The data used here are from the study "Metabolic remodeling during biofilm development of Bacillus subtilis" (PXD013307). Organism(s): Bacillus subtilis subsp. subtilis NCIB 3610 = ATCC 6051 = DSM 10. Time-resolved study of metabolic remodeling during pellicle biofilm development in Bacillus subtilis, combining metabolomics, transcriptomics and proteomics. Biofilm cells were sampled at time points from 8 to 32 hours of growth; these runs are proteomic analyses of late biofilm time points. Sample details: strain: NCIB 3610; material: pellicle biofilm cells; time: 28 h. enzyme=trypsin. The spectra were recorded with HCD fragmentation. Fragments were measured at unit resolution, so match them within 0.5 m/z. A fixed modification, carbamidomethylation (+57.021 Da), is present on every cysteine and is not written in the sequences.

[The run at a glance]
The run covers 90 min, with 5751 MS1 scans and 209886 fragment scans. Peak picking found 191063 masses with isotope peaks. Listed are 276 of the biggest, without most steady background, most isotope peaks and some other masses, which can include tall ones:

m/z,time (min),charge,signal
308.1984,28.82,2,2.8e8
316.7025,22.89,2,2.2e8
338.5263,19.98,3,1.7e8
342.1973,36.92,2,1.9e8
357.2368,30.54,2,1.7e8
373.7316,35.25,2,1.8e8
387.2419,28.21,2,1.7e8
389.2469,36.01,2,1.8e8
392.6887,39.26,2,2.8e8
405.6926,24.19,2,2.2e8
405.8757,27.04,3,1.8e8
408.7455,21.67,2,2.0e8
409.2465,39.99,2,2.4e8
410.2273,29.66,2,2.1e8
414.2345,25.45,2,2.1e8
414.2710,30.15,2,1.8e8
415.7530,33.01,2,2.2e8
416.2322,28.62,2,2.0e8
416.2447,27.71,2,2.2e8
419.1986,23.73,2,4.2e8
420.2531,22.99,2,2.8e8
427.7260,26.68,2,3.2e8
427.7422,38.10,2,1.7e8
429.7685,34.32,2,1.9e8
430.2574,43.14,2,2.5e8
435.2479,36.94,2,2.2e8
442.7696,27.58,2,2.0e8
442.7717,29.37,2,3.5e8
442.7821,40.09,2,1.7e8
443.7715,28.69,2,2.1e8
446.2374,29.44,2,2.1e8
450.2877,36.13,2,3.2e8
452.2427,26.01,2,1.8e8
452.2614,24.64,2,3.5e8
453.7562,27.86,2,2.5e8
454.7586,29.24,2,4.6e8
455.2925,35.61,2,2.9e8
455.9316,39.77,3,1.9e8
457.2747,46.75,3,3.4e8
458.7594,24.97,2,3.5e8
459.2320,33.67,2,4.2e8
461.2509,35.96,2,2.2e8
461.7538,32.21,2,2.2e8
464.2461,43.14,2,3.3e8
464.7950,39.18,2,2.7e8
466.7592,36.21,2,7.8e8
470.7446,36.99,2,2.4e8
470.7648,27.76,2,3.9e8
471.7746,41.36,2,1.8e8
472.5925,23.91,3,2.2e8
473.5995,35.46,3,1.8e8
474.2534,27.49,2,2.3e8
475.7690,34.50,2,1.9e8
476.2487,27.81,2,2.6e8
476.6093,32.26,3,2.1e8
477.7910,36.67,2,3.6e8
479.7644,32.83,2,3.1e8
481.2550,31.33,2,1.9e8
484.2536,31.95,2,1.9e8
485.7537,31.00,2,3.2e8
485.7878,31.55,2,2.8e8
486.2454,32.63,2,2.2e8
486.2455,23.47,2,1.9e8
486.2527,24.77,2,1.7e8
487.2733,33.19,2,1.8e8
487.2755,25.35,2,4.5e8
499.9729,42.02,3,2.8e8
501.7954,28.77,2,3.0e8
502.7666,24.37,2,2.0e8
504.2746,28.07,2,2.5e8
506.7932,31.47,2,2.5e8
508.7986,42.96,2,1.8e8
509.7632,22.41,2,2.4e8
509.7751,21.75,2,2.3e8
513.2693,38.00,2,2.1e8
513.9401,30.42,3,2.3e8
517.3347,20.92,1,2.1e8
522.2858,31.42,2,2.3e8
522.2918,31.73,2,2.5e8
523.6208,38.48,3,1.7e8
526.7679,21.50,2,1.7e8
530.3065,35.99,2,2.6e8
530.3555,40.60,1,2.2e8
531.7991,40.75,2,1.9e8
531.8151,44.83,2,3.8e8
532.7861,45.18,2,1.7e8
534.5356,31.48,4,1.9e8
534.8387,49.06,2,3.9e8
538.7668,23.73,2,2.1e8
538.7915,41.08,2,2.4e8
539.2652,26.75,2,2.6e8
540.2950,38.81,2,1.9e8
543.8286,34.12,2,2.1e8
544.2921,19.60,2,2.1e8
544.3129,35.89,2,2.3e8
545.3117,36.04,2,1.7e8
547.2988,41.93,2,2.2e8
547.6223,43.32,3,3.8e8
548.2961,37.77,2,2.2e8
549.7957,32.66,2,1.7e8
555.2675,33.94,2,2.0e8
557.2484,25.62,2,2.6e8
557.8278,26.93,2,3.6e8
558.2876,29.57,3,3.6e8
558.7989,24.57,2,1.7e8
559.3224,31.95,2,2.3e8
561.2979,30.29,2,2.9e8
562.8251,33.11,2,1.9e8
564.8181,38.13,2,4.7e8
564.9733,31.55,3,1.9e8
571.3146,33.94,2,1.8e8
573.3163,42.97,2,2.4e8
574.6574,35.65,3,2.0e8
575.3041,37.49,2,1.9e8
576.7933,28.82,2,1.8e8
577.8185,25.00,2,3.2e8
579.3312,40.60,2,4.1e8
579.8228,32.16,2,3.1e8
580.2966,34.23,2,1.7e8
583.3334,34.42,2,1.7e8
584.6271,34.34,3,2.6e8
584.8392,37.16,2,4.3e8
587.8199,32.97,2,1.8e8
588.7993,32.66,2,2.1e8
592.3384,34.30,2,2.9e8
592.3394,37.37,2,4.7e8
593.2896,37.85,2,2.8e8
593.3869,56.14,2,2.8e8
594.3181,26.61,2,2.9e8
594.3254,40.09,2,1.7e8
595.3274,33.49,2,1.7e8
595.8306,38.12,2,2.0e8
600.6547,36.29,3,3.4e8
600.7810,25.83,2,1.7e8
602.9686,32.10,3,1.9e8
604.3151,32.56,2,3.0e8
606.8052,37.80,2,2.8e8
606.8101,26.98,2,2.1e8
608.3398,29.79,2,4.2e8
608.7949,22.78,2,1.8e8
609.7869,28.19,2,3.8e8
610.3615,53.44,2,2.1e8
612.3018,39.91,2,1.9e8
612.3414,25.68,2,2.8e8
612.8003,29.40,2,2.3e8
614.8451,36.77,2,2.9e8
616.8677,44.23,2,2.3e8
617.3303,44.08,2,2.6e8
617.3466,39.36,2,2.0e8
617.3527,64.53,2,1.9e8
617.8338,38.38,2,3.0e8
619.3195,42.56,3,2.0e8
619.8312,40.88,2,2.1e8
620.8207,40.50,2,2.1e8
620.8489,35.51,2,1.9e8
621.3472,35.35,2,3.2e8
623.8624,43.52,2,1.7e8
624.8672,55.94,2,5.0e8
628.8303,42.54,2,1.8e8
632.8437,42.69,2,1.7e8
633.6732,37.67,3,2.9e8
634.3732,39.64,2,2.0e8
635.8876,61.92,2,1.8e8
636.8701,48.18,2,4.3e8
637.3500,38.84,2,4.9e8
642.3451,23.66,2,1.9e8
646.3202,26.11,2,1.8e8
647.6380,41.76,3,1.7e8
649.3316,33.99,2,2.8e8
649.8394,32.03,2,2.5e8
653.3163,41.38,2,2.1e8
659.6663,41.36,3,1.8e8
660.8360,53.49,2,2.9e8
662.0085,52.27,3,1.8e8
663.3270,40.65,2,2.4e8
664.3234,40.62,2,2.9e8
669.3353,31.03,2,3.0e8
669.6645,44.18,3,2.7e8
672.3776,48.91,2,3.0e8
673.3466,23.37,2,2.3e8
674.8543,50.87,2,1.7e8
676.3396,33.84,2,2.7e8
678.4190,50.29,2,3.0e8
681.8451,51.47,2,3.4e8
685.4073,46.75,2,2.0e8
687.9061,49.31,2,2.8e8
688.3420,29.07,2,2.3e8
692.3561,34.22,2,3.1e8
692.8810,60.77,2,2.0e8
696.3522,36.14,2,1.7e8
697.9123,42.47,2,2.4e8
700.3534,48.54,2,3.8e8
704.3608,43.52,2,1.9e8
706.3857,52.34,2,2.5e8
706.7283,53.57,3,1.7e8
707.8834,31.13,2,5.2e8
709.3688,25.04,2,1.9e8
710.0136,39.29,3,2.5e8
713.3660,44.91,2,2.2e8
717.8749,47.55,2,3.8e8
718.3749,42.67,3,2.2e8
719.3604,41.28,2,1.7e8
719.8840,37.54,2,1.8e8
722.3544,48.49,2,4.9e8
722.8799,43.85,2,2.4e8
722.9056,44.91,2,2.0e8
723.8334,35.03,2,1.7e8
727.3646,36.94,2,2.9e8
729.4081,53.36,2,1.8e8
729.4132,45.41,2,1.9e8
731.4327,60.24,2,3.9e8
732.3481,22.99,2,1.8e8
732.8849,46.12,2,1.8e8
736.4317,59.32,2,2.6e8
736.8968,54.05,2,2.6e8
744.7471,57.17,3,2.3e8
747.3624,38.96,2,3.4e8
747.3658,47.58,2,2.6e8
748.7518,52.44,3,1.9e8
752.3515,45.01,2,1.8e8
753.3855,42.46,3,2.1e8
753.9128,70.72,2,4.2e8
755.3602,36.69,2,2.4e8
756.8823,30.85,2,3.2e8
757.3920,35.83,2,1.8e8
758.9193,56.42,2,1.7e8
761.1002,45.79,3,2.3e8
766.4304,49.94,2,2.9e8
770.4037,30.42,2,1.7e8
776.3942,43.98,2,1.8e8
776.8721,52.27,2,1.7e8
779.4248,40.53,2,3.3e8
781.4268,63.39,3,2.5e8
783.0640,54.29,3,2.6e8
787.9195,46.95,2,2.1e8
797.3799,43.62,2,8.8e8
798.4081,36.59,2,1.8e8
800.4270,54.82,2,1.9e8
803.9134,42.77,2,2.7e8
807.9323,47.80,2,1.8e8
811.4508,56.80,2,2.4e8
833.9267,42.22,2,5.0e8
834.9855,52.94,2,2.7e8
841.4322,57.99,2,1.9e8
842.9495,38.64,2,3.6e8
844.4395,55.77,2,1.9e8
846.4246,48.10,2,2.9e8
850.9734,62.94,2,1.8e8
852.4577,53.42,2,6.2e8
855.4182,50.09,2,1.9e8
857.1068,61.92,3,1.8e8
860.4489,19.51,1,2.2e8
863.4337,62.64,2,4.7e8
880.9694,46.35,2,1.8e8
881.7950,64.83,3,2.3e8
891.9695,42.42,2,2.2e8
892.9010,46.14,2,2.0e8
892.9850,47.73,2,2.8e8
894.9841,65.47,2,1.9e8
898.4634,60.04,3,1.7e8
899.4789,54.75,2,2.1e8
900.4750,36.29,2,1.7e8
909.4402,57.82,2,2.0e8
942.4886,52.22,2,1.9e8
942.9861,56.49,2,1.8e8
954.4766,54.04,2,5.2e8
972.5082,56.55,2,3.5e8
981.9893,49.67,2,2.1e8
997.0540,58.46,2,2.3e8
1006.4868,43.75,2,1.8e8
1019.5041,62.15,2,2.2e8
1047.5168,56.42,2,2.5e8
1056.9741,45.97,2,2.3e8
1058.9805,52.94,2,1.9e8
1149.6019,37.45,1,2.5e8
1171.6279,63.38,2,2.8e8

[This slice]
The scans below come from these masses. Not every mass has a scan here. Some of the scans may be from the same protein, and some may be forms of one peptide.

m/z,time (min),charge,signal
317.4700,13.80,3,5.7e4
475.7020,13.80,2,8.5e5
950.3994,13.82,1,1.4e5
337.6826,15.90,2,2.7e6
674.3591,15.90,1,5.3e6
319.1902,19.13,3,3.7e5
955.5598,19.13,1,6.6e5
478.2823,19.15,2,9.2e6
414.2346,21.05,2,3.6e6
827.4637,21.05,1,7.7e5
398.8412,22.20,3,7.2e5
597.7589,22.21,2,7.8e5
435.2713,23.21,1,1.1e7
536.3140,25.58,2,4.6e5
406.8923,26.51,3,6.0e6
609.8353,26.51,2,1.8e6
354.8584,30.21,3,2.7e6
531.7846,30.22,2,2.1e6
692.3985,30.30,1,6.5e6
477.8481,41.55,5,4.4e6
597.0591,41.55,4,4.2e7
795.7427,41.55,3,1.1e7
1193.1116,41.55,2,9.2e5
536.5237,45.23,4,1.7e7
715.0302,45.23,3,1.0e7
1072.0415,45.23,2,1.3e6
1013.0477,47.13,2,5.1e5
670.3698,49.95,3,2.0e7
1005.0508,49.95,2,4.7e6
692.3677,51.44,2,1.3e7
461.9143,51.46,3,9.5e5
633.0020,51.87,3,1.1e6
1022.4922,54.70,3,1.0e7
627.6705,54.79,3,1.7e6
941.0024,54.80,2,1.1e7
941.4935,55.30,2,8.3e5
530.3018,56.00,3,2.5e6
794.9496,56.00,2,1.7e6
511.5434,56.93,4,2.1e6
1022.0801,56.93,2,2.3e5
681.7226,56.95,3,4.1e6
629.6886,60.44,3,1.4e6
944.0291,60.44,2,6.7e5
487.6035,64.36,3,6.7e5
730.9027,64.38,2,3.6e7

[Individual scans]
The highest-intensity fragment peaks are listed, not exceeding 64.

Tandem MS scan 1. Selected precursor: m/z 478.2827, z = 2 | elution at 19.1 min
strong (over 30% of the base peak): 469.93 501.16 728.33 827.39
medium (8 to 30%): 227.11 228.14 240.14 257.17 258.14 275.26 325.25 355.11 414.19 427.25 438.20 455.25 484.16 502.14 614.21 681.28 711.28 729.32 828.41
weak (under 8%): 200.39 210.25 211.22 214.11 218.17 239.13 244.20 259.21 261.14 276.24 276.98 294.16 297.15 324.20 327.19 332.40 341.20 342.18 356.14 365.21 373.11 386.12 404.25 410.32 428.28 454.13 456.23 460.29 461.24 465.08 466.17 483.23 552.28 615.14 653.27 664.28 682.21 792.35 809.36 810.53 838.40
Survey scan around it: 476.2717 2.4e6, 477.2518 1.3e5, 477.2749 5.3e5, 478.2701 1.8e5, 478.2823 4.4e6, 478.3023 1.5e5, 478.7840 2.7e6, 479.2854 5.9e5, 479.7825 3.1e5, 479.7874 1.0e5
Peak assignments: b2 = 228.14, y2-H2O = 257.17, y2-NH3 = 258.14, y2 = 275.26, b3-H2O = 324.20, b3-NH3 = 325.25, b3 = 342.18, y3-H2O = 386.12, y3 = 404.25, y7++ = 414.19, a4 = 427.25, b4-NH3 = 438.20, b4 = 455.25, b4 M+1 = 456.23, y4-H2O = 483.23, y4-NH3 = 484.16, y4 = 501.16, y4 M+1 = 502.14, b5 = 552.28, y5 = 614.21, y5 M+1 = 615.14, b6-NH3 = 664.28, b6 = 681.28, b6 M+1 = 682.21, y6-NH3 = 711.28, y6 = 728.33, y6 M+1 = 729.32, b7-NH3 = 792.35, y7 = 827.39, y7 M+1 = 828.41
Top hit: KVNIPEQK
Posterior probability: 0.99

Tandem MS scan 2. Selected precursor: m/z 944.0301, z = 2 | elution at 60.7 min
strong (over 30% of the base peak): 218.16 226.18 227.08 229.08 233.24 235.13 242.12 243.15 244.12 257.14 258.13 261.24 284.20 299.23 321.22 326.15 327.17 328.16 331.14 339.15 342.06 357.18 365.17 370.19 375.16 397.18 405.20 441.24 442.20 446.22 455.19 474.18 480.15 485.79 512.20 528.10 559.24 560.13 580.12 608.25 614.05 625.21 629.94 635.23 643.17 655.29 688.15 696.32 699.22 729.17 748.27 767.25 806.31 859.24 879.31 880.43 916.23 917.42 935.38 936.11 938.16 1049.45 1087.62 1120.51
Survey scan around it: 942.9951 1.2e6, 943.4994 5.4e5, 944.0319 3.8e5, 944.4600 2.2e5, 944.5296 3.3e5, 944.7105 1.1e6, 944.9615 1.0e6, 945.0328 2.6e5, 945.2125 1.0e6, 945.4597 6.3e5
Peak assignments: y2 = 218.16, b2 = 226.18, y3 = 331.14, b3 = 339.15, y4 = 446.22, y5 = 559.24
Top hit: KPIDAYLDIEGIIDIAK
Posterior probability: 0.99

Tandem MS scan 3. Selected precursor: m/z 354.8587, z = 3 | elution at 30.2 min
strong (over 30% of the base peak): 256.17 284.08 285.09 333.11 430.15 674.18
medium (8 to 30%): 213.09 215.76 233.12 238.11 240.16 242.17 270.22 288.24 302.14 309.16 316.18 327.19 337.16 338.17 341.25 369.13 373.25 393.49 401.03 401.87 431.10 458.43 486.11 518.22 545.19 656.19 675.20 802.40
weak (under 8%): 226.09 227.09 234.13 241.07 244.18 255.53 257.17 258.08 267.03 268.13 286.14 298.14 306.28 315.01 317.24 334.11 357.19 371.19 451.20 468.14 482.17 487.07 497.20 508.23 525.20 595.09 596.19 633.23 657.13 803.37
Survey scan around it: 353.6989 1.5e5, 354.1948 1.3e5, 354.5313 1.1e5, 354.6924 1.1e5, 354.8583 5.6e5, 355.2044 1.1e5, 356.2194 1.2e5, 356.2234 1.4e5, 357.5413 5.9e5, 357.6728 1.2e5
Peak assignments: y3++ = 215.76, a2 = 233.12, y2 = 333.11, b3-H2O = 371.19, y6++ = 401.87, y3 = 430.15, y3 M+1 = 431.10, y7++ = 458.43, b4 = 518.22, y4 = 545.19, b5 = 633.23, y5-H2O = 656.19, y5-H2O M+1 = 657.13, y5 = 674.18, y5 M+1 = 675.20, y6 = 802.40, y6 M+1 = 803.37
Top hit: FLKEDPWK
Posterior probability: 0.99

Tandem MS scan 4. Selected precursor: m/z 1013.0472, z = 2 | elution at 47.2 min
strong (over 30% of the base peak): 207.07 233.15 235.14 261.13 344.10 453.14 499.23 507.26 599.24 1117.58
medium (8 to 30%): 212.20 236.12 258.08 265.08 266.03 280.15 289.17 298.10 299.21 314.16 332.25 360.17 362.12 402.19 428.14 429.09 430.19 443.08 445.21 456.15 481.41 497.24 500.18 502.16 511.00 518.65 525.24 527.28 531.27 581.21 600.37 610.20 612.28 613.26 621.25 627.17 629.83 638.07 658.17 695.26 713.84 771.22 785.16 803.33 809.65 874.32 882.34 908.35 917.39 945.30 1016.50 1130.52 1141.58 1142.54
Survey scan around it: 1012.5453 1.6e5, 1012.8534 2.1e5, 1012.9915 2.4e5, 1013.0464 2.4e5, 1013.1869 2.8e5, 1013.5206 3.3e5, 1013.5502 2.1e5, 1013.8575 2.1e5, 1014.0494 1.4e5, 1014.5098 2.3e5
Peak assignments: a2 = 233.15, y2-NH3 = 258.08, b2 = 261.13, y3-H2O = 314.16, y3 = 332.25, b3-H2O = 344.10, b3 = 362.12, y4-NH3 = 428.14, y4 = 445.21, a4 = 497.24, y5 = 502.16, b4-H2O = 507.26, b4 = 525.24, y6 = 599.24, y6 M+1 = 600.37, a5 = 610.20, b6 = 695.26, y8 = 803.33, b8 = 908.35, y9 = 917.39, y10 = 1016.50, y11 = 1117.58
Top hit: M[Oxidation]LTYIGNVTVNGFPGIGKK
Posterior probability: 0.99

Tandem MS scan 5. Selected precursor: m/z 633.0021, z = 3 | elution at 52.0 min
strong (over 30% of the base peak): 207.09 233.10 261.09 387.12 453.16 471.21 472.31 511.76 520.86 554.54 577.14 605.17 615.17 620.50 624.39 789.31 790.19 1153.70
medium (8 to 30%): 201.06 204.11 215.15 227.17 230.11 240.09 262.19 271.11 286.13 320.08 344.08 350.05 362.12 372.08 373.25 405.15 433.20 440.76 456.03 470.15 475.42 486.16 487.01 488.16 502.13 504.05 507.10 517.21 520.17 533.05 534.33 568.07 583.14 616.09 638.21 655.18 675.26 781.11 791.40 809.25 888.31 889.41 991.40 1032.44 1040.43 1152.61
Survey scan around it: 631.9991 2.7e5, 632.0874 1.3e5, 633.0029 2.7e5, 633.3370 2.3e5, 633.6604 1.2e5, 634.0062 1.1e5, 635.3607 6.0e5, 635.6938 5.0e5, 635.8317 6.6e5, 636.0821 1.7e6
Compared with scan 4, the neutral mass is about 128.10 Da lighter. Shared peaks include that scan's b2 and b3. Shifted by that mass: scan 4's y3 to 204.11 (y2 here), y6 to 471.21 (y5 here), y8 to 675.26 (y7 here), y9 to 789.31 (y8 here), y10 to 888.31 (y9 here).
Peak assignments: y2 = 204.11, a2 = 233.10, b2 = 261.09, b3-H2O = 344.08, b3 = 362.12, y5-H2O = 453.16, y5 = 471.21, y5 M+1 = 472.31, b4-H2O = 507.10, b10++ = 554.54, b5 = 638.21, y7 = 675.26, y8 = 789.31, b7 = 809.25, y9 = 888.31, b9-H2O = 991.40
Top hit: M[Oxidation]LTYIGNVTVNGFPGIGK
Posterior probability: 0.99

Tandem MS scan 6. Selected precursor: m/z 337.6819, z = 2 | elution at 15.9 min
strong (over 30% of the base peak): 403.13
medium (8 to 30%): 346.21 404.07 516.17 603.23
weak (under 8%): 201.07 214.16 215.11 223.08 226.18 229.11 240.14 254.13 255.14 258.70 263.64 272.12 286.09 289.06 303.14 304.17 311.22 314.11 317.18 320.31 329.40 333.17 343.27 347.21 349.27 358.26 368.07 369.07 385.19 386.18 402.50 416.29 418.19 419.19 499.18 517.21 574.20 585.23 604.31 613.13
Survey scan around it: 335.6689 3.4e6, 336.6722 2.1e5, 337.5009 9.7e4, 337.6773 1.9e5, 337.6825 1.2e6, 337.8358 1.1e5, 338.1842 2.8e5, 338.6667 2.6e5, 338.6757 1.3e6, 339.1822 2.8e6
Peak assignments: y2-NH3 = 215.11, b3-H2O = 254.13, y6++ = 258.70, y3 = 289.06, y4 = 346.21, b5 = 386.18, y5 = 403.13, y5 M+1 = 404.07, y6 = 516.17, y6 M+1 = 517.21, y7 = 603.23, y7 M+1 = 604.31
Top hit: ASLGGGGR
Posterior probability: 0.99

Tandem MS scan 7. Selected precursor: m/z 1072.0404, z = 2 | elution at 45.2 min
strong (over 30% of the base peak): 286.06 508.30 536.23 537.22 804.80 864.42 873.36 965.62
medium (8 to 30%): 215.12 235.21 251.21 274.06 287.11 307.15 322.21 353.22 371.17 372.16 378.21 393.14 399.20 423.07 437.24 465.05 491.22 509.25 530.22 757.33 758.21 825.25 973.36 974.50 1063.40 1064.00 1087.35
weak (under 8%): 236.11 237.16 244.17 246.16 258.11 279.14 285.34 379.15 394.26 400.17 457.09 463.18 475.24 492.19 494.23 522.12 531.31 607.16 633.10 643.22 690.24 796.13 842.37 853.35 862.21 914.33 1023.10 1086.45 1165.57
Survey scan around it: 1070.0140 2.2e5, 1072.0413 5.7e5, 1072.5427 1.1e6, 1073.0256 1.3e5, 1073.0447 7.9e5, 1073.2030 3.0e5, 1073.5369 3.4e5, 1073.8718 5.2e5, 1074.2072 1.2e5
Peak assignments: b2 = 215.12, y2 = 246.16, a3 = 258.11, b3 = 286.06, a4 = 371.17, y3 = 393.14, b4 = 399.20, b4 M+1 = 400.17, a5 = 508.30, y4 = 530.22, y4 M+1 = 531.31, b5 = 536.23, b5 M+1 = 537.22, y5 = 643.22, b7 = 690.24, y6 = 757.33, y14++ = 804.80, b8 = 853.35, y15++ = 873.36, y8 = 973.36, parent-NH3++ = 1064.00, y9 = 1086.45
Top hit: VDAIHPGYGFLSENIHFAR
Posterior probability: 0.99

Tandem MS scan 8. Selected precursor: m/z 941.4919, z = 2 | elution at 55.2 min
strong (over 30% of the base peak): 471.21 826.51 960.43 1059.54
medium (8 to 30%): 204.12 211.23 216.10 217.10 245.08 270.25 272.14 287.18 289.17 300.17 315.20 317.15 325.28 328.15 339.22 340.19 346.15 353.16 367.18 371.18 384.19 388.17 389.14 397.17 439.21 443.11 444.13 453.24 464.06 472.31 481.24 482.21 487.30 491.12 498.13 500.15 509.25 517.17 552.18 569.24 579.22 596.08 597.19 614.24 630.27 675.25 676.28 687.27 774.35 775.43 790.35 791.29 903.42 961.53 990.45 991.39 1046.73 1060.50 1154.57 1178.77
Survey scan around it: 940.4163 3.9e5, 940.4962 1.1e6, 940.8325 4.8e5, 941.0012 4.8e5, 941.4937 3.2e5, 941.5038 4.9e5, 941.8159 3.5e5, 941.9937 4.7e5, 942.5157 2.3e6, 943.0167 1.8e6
Relative to scan 5, this peptide measures about 15.02 Da lighter. Shared peaks include scan 5's y2, y5 and y7.
Peak assignments: y2 = 204.12, b2 = 245.08, y3-NH3 = 300.17, y3 = 317.15, b3-H2O = 328.15, b3 = 346.15, y5-H2O = 453.24, y5 = 471.21, a4 = 481.24, b4-H2O = 491.12, b4 = 509.25, y7 = 675.25, y8 = 790.35, y10 = 990.45
Top hit: MLTYIGNVTVN[Deamidated]GFPGIGK
Posterior probability: 0.95

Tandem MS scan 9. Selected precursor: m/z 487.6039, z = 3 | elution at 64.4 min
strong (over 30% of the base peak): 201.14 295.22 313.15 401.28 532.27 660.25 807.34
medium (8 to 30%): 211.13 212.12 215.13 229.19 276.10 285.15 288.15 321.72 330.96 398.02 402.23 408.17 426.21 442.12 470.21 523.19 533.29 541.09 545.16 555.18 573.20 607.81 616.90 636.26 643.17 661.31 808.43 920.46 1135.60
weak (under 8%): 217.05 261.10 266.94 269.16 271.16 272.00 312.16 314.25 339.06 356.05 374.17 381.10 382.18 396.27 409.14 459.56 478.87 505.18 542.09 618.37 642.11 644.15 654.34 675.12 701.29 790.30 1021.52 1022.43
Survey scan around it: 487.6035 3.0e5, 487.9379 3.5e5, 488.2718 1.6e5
Peak assignments: a2 = 201.14, b2-H2O = 211.13, b2 = 229.19, y2 = 288.15, y5++ = 330.96, y3 = 401.28, y3 M+1 = 402.23, b5-H2O = 523.19, y4 = 532.27, y4 M+1 = 533.29, b5 = 541.09, b5 M+1 = 542.09, y10-H2O++ = 607.81, y10++ = 616.90, b6-H2O = 636.26, b6 = 654.34, y5 = 660.25, y5 M+1 = 661.31, y6 = 807.34, y6 M+1 = 808.43, y7 = 920.46, y8 = 1021.52, y9 = 1135.60
Top hit: EVPNTLFQMLLR
Posterior probability: 0.99

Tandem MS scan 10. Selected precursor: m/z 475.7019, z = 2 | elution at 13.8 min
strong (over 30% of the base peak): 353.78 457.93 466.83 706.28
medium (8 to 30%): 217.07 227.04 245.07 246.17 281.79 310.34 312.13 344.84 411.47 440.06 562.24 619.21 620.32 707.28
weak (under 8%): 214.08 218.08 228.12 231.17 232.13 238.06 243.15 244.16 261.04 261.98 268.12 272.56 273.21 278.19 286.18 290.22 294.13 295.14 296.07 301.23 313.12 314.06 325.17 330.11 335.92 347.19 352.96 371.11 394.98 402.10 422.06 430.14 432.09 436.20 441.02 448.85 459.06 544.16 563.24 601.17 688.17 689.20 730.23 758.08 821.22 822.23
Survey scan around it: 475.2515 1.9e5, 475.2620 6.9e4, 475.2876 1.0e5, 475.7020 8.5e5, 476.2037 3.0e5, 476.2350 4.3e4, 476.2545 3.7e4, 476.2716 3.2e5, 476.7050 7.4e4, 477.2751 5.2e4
Peak assignments: a2 = 217.07, b2-H2O = 227.04, b2 = 245.07, y4++ = 281.79, y2-NH3 = 295.14, y5++ = 310.34, y2 = 312.13, b3-H2O = 314.06, y6-H2O++ = 344.84, y6++ = 353.78, b4-H2O = 371.11, y7++ = 411.47, parent-H2O++ = 466.83, y4 = 562.24, y4 M+1 = 563.24, y5 = 619.21, y5 M+1 = 620.32, y6 = 706.28, y6 M+1 = 707.28, y7 = 821.22, y7 M+1 = 822.23
Top hit: EDSGSYHR
Posterior probability: 0.99

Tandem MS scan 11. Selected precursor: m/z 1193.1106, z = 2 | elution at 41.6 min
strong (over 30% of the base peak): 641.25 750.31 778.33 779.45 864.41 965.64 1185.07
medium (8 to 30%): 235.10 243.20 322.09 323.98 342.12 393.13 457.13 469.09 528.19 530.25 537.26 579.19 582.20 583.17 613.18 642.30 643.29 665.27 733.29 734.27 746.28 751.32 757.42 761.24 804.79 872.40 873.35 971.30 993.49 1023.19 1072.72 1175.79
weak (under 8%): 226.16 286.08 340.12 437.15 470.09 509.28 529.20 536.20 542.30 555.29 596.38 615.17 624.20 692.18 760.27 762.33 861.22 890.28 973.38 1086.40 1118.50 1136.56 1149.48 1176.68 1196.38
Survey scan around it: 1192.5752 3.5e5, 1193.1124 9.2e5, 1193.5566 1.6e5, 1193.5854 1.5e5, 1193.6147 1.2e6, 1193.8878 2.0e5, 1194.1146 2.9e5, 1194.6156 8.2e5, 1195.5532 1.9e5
Against scan 7, the neutral mass is about 242.14 Da heavier. Recurring here: that scan's y3, y4, y5, y6, y8, y9, y14++ and y15++. Moved by the same mass: scan 7's b2 to 457.13 (b4 here), b3 to 528.19 (b5 here), b4 to 641.25 (b6 here), b5 to 778.33 (b7 here).
Peak assignments: b2-NH3 = 226.16, b2 = 243.20, b3 = 342.12, y3 = 393.13, b4 = 457.13, b5 = 528.19, b5 M+1 = 529.20, y4 = 530.25, b6-NH3 = 624.20, b6 = 641.25, b6 M+1 = 642.30, y5 = 643.29, a7 or b14++ = 750.31, y6 = 757.42, b7-H2O = 760.27, b7-NH3 = 761.24, b7-NH3 M+1 = 762.33, b7 = 778.33, b7 M+1 = 779.45, y14++ = 804.79, y15++ = 873.35, y8 = 973.38, y9 = 1086.40, parent-NH3++ = 1185.07
Top hit: NKVDAIHPGYGFLSENIHFAR
Posterior probability: 0.99

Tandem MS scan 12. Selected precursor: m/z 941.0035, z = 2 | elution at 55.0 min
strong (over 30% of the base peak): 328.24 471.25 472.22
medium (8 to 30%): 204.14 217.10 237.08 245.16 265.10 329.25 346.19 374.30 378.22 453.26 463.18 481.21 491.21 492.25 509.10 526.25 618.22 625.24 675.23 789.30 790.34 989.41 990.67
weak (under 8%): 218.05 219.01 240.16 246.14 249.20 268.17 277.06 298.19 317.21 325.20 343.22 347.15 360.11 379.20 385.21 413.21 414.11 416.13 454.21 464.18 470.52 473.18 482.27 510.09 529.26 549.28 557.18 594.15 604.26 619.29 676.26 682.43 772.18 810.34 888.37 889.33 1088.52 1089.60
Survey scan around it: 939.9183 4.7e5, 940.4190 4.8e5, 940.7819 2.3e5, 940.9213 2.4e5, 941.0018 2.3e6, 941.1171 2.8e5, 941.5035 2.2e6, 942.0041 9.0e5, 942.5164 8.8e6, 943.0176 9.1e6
Relative to scan 8, the neutral mass is about 0.98 Da lighter. Shared peaks include scan 8's b2, b3, b4, y2, y3, y5 and y7.
Peak assignments: y2 = 204.14, a2 = 217.10, b2 = 245.16, y3 = 317.21, b3-H2O = 328.24, b3 = 346.19, y4 = 374.30, y5-H2O = 453.26, y5 = 471.25, y5 M+1 = 472.22, a4 = 481.21, b4-H2O = 491.21, b4 = 509.10, b4 M+1 = 510.09, a5 = 594.15, b5-H2O = 604.26, y6 = 618.22, y7 = 675.23, y8 = 789.30, y9 = 888.37, y10 = 989.41, y11 = 1088.52
Top hit: MLTYIGNVTVNGFPGIGK
Posterior probability: 0.99

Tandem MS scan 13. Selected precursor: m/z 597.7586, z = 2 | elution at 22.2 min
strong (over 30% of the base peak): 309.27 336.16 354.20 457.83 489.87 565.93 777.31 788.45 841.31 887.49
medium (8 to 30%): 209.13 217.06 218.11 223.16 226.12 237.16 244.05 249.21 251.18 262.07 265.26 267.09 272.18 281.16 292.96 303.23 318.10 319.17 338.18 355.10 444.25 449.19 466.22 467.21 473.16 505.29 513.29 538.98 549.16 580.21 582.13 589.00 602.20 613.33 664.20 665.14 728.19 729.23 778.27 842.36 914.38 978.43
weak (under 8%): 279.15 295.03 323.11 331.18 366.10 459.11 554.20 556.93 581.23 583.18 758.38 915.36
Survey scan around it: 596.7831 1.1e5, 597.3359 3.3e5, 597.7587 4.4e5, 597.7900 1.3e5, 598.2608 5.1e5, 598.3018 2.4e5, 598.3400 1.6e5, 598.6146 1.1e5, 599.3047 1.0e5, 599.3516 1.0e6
Peak assignments: b2 = 217.06, y2-H2O = 244.05, y2 = 262.07, y3 = 319.17, b3-H2O = 336.16, b3 = 354.20, b3 M+1 = 355.10, b4-H2O or y4-NH3 = 449.19, y4 = 466.22, b4 = 467.21, y8++ = 489.87, b5 = 582.13, parent-H2O++ = 589.00, y5 = 613.33, y6 = 728.19, y7 = 841.31, y7 M+1 = 842.36, y8 = 978.43
Top hit: SEHLDM[Oxidation]FGDK
Posterior probability: 0.99

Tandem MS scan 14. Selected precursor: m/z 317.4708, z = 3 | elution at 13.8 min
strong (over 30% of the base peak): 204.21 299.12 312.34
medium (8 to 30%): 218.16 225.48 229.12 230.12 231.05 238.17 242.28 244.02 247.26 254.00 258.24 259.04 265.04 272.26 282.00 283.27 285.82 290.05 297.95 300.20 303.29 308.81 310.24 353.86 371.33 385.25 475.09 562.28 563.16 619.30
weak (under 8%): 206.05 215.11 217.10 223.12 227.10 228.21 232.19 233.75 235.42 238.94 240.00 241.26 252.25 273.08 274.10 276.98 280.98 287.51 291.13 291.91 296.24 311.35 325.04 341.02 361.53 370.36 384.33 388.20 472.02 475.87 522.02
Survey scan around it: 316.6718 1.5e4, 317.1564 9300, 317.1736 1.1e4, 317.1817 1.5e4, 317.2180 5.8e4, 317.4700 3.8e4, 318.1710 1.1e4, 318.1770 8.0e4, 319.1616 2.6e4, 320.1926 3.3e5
The same neutral mass as scan 10, in a different charge state and at about the same time. Recurring here: that scan's y2, y4, y5, y5++ and y6++.
Peak assignments: a2 = 217.10, b2-H2O = 227.10, y5++ = 310.24, y2 = 312.34, y6++ = 353.86, y3 = 475.09, y4 = 562.28, y5 = 619.30
Top hit: EDSGSYHR
Posterior probability: 0.99

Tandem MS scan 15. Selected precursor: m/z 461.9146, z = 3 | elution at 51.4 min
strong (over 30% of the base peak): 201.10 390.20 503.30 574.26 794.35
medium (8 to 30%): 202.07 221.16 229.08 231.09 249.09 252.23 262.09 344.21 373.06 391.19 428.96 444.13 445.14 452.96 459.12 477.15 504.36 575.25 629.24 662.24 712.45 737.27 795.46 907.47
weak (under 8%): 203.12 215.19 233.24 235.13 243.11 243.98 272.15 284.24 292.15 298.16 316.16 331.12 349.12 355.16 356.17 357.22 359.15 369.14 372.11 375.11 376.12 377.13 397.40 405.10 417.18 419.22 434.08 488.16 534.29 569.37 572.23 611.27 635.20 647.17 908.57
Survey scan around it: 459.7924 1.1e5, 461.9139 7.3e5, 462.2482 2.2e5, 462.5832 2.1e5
Peak assignments: a2 = 201.10, b2 = 229.08, y4++ = 252.23, y2 = 262.09, y6++ = 369.14, y3-H2O = 372.11, y3-NH3 = 373.06, b3 = 376.12, y3 = 390.20, y3 M+1 = 391.19, b4-H2O = 459.12, b4 = 477.15, y4 = 503.30, y4 M+1 = 504.36, b5-H2O = 572.23, y5 = 574.26, y5 M+1 = 575.25, b6-H2O = 629.24, y6 = 737.27, y7 = 794.35, y7 M+1 = 795.46, y8 = 907.47, y8 M+1 = 908.57
Top hit: DIFTIGYAIQSR
Posterior probability: 0.99

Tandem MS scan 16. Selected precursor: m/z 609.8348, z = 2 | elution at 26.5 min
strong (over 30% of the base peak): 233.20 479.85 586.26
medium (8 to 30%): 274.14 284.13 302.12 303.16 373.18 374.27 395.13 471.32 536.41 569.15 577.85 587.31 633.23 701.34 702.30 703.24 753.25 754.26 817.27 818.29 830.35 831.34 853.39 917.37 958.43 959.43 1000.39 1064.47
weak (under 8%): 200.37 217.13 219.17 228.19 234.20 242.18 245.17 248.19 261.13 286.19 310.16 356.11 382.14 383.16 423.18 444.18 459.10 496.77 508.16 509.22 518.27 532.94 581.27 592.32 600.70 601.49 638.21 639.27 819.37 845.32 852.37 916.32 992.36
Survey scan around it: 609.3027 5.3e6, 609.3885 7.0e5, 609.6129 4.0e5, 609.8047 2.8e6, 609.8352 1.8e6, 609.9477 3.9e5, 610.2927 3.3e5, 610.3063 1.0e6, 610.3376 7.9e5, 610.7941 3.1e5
Relative to scan 3, this peptide measures about 156.10 Da heavier. Recurring here: that scan's b4 and b5. Shifted by that mass, divided by the ion's charge: scan 3's y3 to 586.26 (y4 here), y4 to 701.34 (y5 here), y5 to 830.35 (y6 here), y6 to 958.43 (y7 here), y6++ to 479.85 (y7++ here).
Peak assignments: a2 = 233.20, b2 = 261.13, y2-NH3 = 286.19, y2 = 303.16, y7++ = 479.85, b4 = 518.27, y8++ = 536.41, y4 = 586.26, y4 M+1 = 587.31, b5 = 633.23, y5 = 701.34, y6 = 830.35, y6 M+1 = 831.34, b7 = 916.32, y7 = 958.43, y7 M+1 = 959.43
Top hit: FLKEDPWKR
Posterior probability: 0.99

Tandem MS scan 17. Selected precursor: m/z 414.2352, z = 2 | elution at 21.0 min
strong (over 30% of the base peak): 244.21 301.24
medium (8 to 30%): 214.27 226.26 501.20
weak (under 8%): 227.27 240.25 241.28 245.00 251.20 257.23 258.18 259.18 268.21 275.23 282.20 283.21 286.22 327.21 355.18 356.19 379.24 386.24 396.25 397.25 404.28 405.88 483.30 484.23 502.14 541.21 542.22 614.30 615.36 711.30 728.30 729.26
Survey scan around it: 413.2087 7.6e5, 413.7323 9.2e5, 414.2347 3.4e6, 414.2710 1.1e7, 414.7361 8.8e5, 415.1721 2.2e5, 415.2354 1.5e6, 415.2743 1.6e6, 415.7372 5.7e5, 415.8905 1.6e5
Compared with scan 1, this peptide measures about 128.09 Da lighter. Shared peaks include scan 1's y2, y4, y5 and y6. Moved by the same mass: that scan's b3 to 214.27 (b2 here).
Peak assignments: b2 = 214.27, y2-H2O = 257.23, y2-NH3 = 258.18, y2 = 275.23, y3-H2O = 386.24, a4 = 396.25, y4 = 501.20, y4 M+1 = 502.14, y5 = 614.30, y5 M+1 = 615.36, y6-NH3 = 711.30, y6 = 728.30, y6 M+1 = 729.26
Top hit: VNIPEQK
Posterior probability: 0.99

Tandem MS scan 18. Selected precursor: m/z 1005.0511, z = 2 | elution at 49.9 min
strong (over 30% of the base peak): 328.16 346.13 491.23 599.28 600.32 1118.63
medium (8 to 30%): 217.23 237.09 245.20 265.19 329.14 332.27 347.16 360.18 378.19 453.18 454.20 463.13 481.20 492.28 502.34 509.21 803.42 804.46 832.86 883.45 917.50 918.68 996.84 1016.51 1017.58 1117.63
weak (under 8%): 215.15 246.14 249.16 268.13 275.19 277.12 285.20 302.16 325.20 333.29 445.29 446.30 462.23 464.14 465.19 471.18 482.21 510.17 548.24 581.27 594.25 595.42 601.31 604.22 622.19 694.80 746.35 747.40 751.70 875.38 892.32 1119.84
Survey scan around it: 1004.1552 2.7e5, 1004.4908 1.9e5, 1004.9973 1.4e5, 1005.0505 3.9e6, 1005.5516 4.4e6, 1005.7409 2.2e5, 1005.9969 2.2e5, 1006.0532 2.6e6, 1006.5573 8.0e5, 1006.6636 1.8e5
Against scan 4, the neutral mass is about 15.99 Da lighter. The peaks in common include that scan's y3, y4, y5, y6, y8, y9, y10 and y11. Moved by the same mass: that scan's b2 to 245.20, b3 to 346.13, b4 to 509.21, b8 to 892.32.
Peak assignments: a2 = 217.23, b2 = 245.20, y2 = 275.19, b3-H2O = 328.16, y3 = 332.27, b3 = 346.13, y4 = 445.29, a4 = 481.20, b4-H2O = 491.23, b4-H2O M+1 = 492.28, y5 = 502.34, b4 = 509.21, b4 M+1 = 510.17, y6-H2O = 581.27, a5 = 594.25, y6 = 599.28, y6 M+1 = 600.32, b5-H2O = 604.22, b5 = 622.19, y7 = 746.35, y8 = 803.42, b8-NH3 = 875.38, y17++ = 883.45, b8 = 892.32, y9 = 917.50, y10 = 1016.51, y11 = 1117.63
Top hit: MLTYIGNVTVNGFPGIGKK
Posterior probability: 0.99

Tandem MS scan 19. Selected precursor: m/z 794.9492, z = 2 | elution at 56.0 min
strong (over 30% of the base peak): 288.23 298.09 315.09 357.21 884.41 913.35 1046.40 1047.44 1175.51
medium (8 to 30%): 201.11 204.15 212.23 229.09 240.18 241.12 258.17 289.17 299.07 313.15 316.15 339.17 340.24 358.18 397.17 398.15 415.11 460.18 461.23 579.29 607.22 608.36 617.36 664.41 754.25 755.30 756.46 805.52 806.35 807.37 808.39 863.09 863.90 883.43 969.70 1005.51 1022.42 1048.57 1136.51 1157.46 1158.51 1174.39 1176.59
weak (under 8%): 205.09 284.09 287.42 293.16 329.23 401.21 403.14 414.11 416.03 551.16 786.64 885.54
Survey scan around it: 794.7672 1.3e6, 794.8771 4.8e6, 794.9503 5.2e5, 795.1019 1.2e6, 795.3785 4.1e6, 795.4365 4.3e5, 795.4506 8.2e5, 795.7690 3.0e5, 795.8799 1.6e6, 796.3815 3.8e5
Against scan 9, this peptide measures about 128.09 Da heavier. Recurring here: that scan's y2 and y3. Shifted by that mass: that scan's b2 to 357.21 (b3 here).
Peak assignments: b2-H2O = 240.18, b2 = 258.17, y2 = 288.23, a3 = 329.23, b3-H2O = 339.17, b3 = 357.21, b3 M+1 = 358.18, y3 = 401.21, b5-NH3 = 551.16
Top hit: KEVPNTLFQMLLR
Posterior probability: 0.99

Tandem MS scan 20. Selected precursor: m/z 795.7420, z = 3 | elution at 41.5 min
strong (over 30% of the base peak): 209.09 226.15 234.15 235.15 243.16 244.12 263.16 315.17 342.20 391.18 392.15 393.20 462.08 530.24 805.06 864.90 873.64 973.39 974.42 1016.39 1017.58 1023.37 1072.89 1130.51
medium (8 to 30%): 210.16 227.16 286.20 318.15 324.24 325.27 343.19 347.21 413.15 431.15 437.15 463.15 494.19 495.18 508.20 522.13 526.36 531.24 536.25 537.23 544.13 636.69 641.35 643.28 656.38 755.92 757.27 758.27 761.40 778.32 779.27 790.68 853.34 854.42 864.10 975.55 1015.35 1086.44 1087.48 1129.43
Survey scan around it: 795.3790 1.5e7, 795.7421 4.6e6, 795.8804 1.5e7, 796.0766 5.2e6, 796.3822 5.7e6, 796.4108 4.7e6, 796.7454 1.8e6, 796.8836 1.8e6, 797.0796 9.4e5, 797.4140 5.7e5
Same neutral mass as scan 11, in a different charge state and at about the same time. The peaks in common include that scan's b6, b7, y3, y4, y5, y6, y8 and y9.
Peak assignments: b2 = 243.16, b3-H2O = 324.24, b3 = 342.20, y3 = 393.20, y11+++ = 431.15, y4 = 530.24, b6 = 641.35, y5 = 643.28, y13++ = 755.92, y6 = 757.27, b7-NH3 = 761.40, b7 = 778.32, y15-H2O++ = 864.10, y8 = 973.39, y9 = 1086.44
Top hit: NKVDAIHPGYGFLSENIHFAR
Posterior probability: 0.99

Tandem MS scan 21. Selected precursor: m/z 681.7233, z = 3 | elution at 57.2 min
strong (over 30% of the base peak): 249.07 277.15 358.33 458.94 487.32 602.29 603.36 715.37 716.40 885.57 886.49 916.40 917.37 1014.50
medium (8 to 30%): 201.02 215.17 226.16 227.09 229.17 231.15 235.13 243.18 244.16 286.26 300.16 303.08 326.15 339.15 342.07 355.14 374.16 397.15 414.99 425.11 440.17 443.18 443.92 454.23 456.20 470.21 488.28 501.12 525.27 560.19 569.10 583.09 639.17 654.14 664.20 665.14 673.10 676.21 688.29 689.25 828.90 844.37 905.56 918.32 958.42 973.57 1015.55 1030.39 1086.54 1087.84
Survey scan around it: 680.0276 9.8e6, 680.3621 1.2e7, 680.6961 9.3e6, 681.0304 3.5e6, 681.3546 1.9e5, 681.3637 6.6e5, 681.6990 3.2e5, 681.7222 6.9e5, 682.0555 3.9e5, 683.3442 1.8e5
Compared with scan 2, this peptide measures about 156.10 Da heavier. Recurring here: scan 2's b2 and b3. Moved by the same mass: that scan's y2 to 374.16 (y3 here), y3 to 487.32 (y4 here), y4 to 602.29 (y5 here), y5 to 715.37 (y6 here).
Peak assignments: b2 = 226.16, y2 = 303.08, b3 = 339.15, y6++ = 358.33, y3 = 374.16, y11+++ or y7++ = 414.99, y8++ = 443.18, b4 = 454.23, b8++ = 458.94, y4-NH3 = 470.21, y4 = 487.32, y4 M+1 = 488.28, b5 = 525.27, y5 = 602.29, y5 M+1 = 603.36, b6 = 688.29, y6 = 715.37, y6 M+1 = 716.40, y8 = 885.57, y8 M+1 = 886.49, b8 = 916.40, b8 M+1 = 917.37, y17++ = 958.42, y9 = 1014.50, y9 M+1 = 1015.55
Top hit: KPIDAYLDIEGIIDIAKR
Posterior probability: 0.99

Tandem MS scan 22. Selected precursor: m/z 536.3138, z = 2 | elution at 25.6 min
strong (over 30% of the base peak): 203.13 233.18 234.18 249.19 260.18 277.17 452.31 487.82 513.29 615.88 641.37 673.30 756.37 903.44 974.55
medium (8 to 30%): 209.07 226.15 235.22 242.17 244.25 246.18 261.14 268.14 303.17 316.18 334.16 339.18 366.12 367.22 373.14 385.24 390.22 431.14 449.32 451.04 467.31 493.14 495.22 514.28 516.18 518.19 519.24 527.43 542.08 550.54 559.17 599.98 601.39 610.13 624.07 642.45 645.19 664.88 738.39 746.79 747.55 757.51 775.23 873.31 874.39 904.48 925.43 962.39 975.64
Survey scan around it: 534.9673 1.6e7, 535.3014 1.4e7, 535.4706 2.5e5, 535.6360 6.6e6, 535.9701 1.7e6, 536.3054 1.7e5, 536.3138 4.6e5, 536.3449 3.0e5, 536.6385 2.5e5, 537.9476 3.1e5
Peak assignments: y2 = 246.18, y3 = 303.17, b3 = 316.18, b4 = 431.14, y8++ = 452.31, y9++ = 487.82, y5 = 513.29, y5 M+1 = 514.28, parent-H2O++ = 527.43, b5 = 559.17, y6 = 641.37, y6 M+1 = 642.45, y7-H2O = 738.39, y7 = 756.37, y8 = 903.44, y8 M+1 = 904.48, b9 = 925.43, y9 = 974.55, y9 M+1 = 975.64
Top hit: PAFDKPLGVK
Posterior probability: 0.99

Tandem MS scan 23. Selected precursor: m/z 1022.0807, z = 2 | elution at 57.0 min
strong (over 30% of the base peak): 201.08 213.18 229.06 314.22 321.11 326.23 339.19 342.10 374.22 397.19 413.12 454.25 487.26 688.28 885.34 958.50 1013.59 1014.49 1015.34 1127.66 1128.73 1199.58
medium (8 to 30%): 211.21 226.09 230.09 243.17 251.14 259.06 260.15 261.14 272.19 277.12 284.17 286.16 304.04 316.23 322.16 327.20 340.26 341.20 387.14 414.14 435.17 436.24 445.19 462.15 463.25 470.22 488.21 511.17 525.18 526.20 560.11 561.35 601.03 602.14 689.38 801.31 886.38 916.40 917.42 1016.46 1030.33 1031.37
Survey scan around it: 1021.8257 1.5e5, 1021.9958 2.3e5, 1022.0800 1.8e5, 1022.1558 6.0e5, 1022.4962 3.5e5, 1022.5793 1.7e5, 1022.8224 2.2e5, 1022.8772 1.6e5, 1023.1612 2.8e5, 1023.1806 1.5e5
The same neutral mass as scan 21, in a different charge state and at about the same time. Recurring here: scan 21's b3, b4, b5, b6, b8, y3, y4 and y17++.
Peak assignments: b2 = 226.09, y2-NH3 = 286.16, b3-H2O = 321.11, b3 = 339.19, y3 = 374.22, b4-H2O = 436.24, b4 = 454.25, y4-NH3 = 470.22, y4 = 487.26, b5 = 525.18, b6 = 688.28, b7 = 801.31, b8 = 916.40, y17++ = 958.50, y10 = 1127.66
Top hit: KPIDAYLDIEGIIDIAKR
Posterior probability: 0.99

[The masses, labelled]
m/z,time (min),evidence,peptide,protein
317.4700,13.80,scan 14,EDSGSYHR,pyc
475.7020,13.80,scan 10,EDSGSYHR,pyc
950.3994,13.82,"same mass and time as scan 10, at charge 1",EDSGSYHR,pyc
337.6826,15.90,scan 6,ASLGGGGR,pyc
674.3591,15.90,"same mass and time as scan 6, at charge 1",ASLGGGGR,pyc
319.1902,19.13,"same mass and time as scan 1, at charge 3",KVNIPEQK,pyc
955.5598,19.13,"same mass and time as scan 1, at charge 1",KVNIPEQK,pyc
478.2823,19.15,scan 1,KVNIPEQK,pyc
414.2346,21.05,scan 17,VNIPEQK,pyc
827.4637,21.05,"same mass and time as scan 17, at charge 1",VNIPEQK,pyc
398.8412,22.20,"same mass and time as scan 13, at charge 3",SEHLDM[Oxidation]FGDK,pyc
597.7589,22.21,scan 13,SEHLDM[Oxidation]FGDK,pyc
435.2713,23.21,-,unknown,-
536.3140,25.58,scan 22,PAFDKPLGVK,pyc
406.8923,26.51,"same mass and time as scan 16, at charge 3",FLKEDPWKR,pyc
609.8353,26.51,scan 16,FLKEDPWKR,pyc
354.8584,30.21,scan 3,FLKEDPWK,pyc
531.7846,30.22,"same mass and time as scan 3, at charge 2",FLKEDPWK,pyc
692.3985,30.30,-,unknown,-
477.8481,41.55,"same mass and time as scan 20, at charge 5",NKVDAIHPGYGFLSENIHFAR,pyc
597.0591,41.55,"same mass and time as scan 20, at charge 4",NKVDAIHPGYGFLSENIHFAR,pyc
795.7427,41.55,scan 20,NKVDAIHPGYGFLSENIHFAR,pyc
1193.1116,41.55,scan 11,NKVDAIHPGYGFLSENIHFAR,pyc
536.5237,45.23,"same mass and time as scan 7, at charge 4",VDAIHPGYGFLSENIHFAR,pyc
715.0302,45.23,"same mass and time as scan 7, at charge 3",VDAIHPGYGFLSENIHFAR,pyc
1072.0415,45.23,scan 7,VDAIHPGYGFLSENIHFAR,pyc
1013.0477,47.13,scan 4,M[Oxidation]LTYIGNVTVNGFPGIGKK,pyc
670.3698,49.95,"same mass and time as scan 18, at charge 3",MLTYIGNVTVNGFPGIGKK,pyc
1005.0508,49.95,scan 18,MLTYIGNVTVNGFPGIGKK,pyc
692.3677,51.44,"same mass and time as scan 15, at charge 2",DIFTIGYAIQSR,pyc
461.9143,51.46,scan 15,DIFTIGYAIQSR,pyc
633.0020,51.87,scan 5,M[Oxidation]LTYIGNVTVNGFPGIGK,pyc
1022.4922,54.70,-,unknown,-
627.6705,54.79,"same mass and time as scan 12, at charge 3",MLTYIGNVTVNGFPGIGK,pyc
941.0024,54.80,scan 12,MLTYIGNVTVNGFPGIGK,pyc
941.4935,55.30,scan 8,MLTYIGNVTVN[Deamidated]GFPGIGK,pyc
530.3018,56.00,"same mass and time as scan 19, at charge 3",KEVPNTLFQMLLR,pyc
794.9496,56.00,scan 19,KEVPNTLFQMLLR,pyc
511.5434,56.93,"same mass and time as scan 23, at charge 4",KPIDAYLDIEGIIDIAKR,pyc
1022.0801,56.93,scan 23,KPIDAYLDIEGIIDIAKR,pyc
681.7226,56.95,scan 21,KPIDAYLDIEGIIDIAKR,pyc
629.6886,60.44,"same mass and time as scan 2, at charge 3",KPIDAYLDIEGIIDIAK,pyc
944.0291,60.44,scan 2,KPIDAYLDIEGIIDIAK,pyc
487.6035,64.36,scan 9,EVPNTLFQMLLR,pyc
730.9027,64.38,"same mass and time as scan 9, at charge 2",EVPNTLFQMLLR,pyc

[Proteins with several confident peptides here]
- Scans 1, 2, 3, 4, 5, 6, 7, 8, 9, 10, 11, 12, 13, 14, 15, 16, 17, 18, 19, 20, 21, 22 and 23: 17 peptides of Pyruvate carboxylase (pyc, Q9KWU4). These scans cover residues 39-46, 60-98, 112-121, 164-171, 329-348, 471-489, 492-501, 589-597 and 603-615 of its 1148 residues.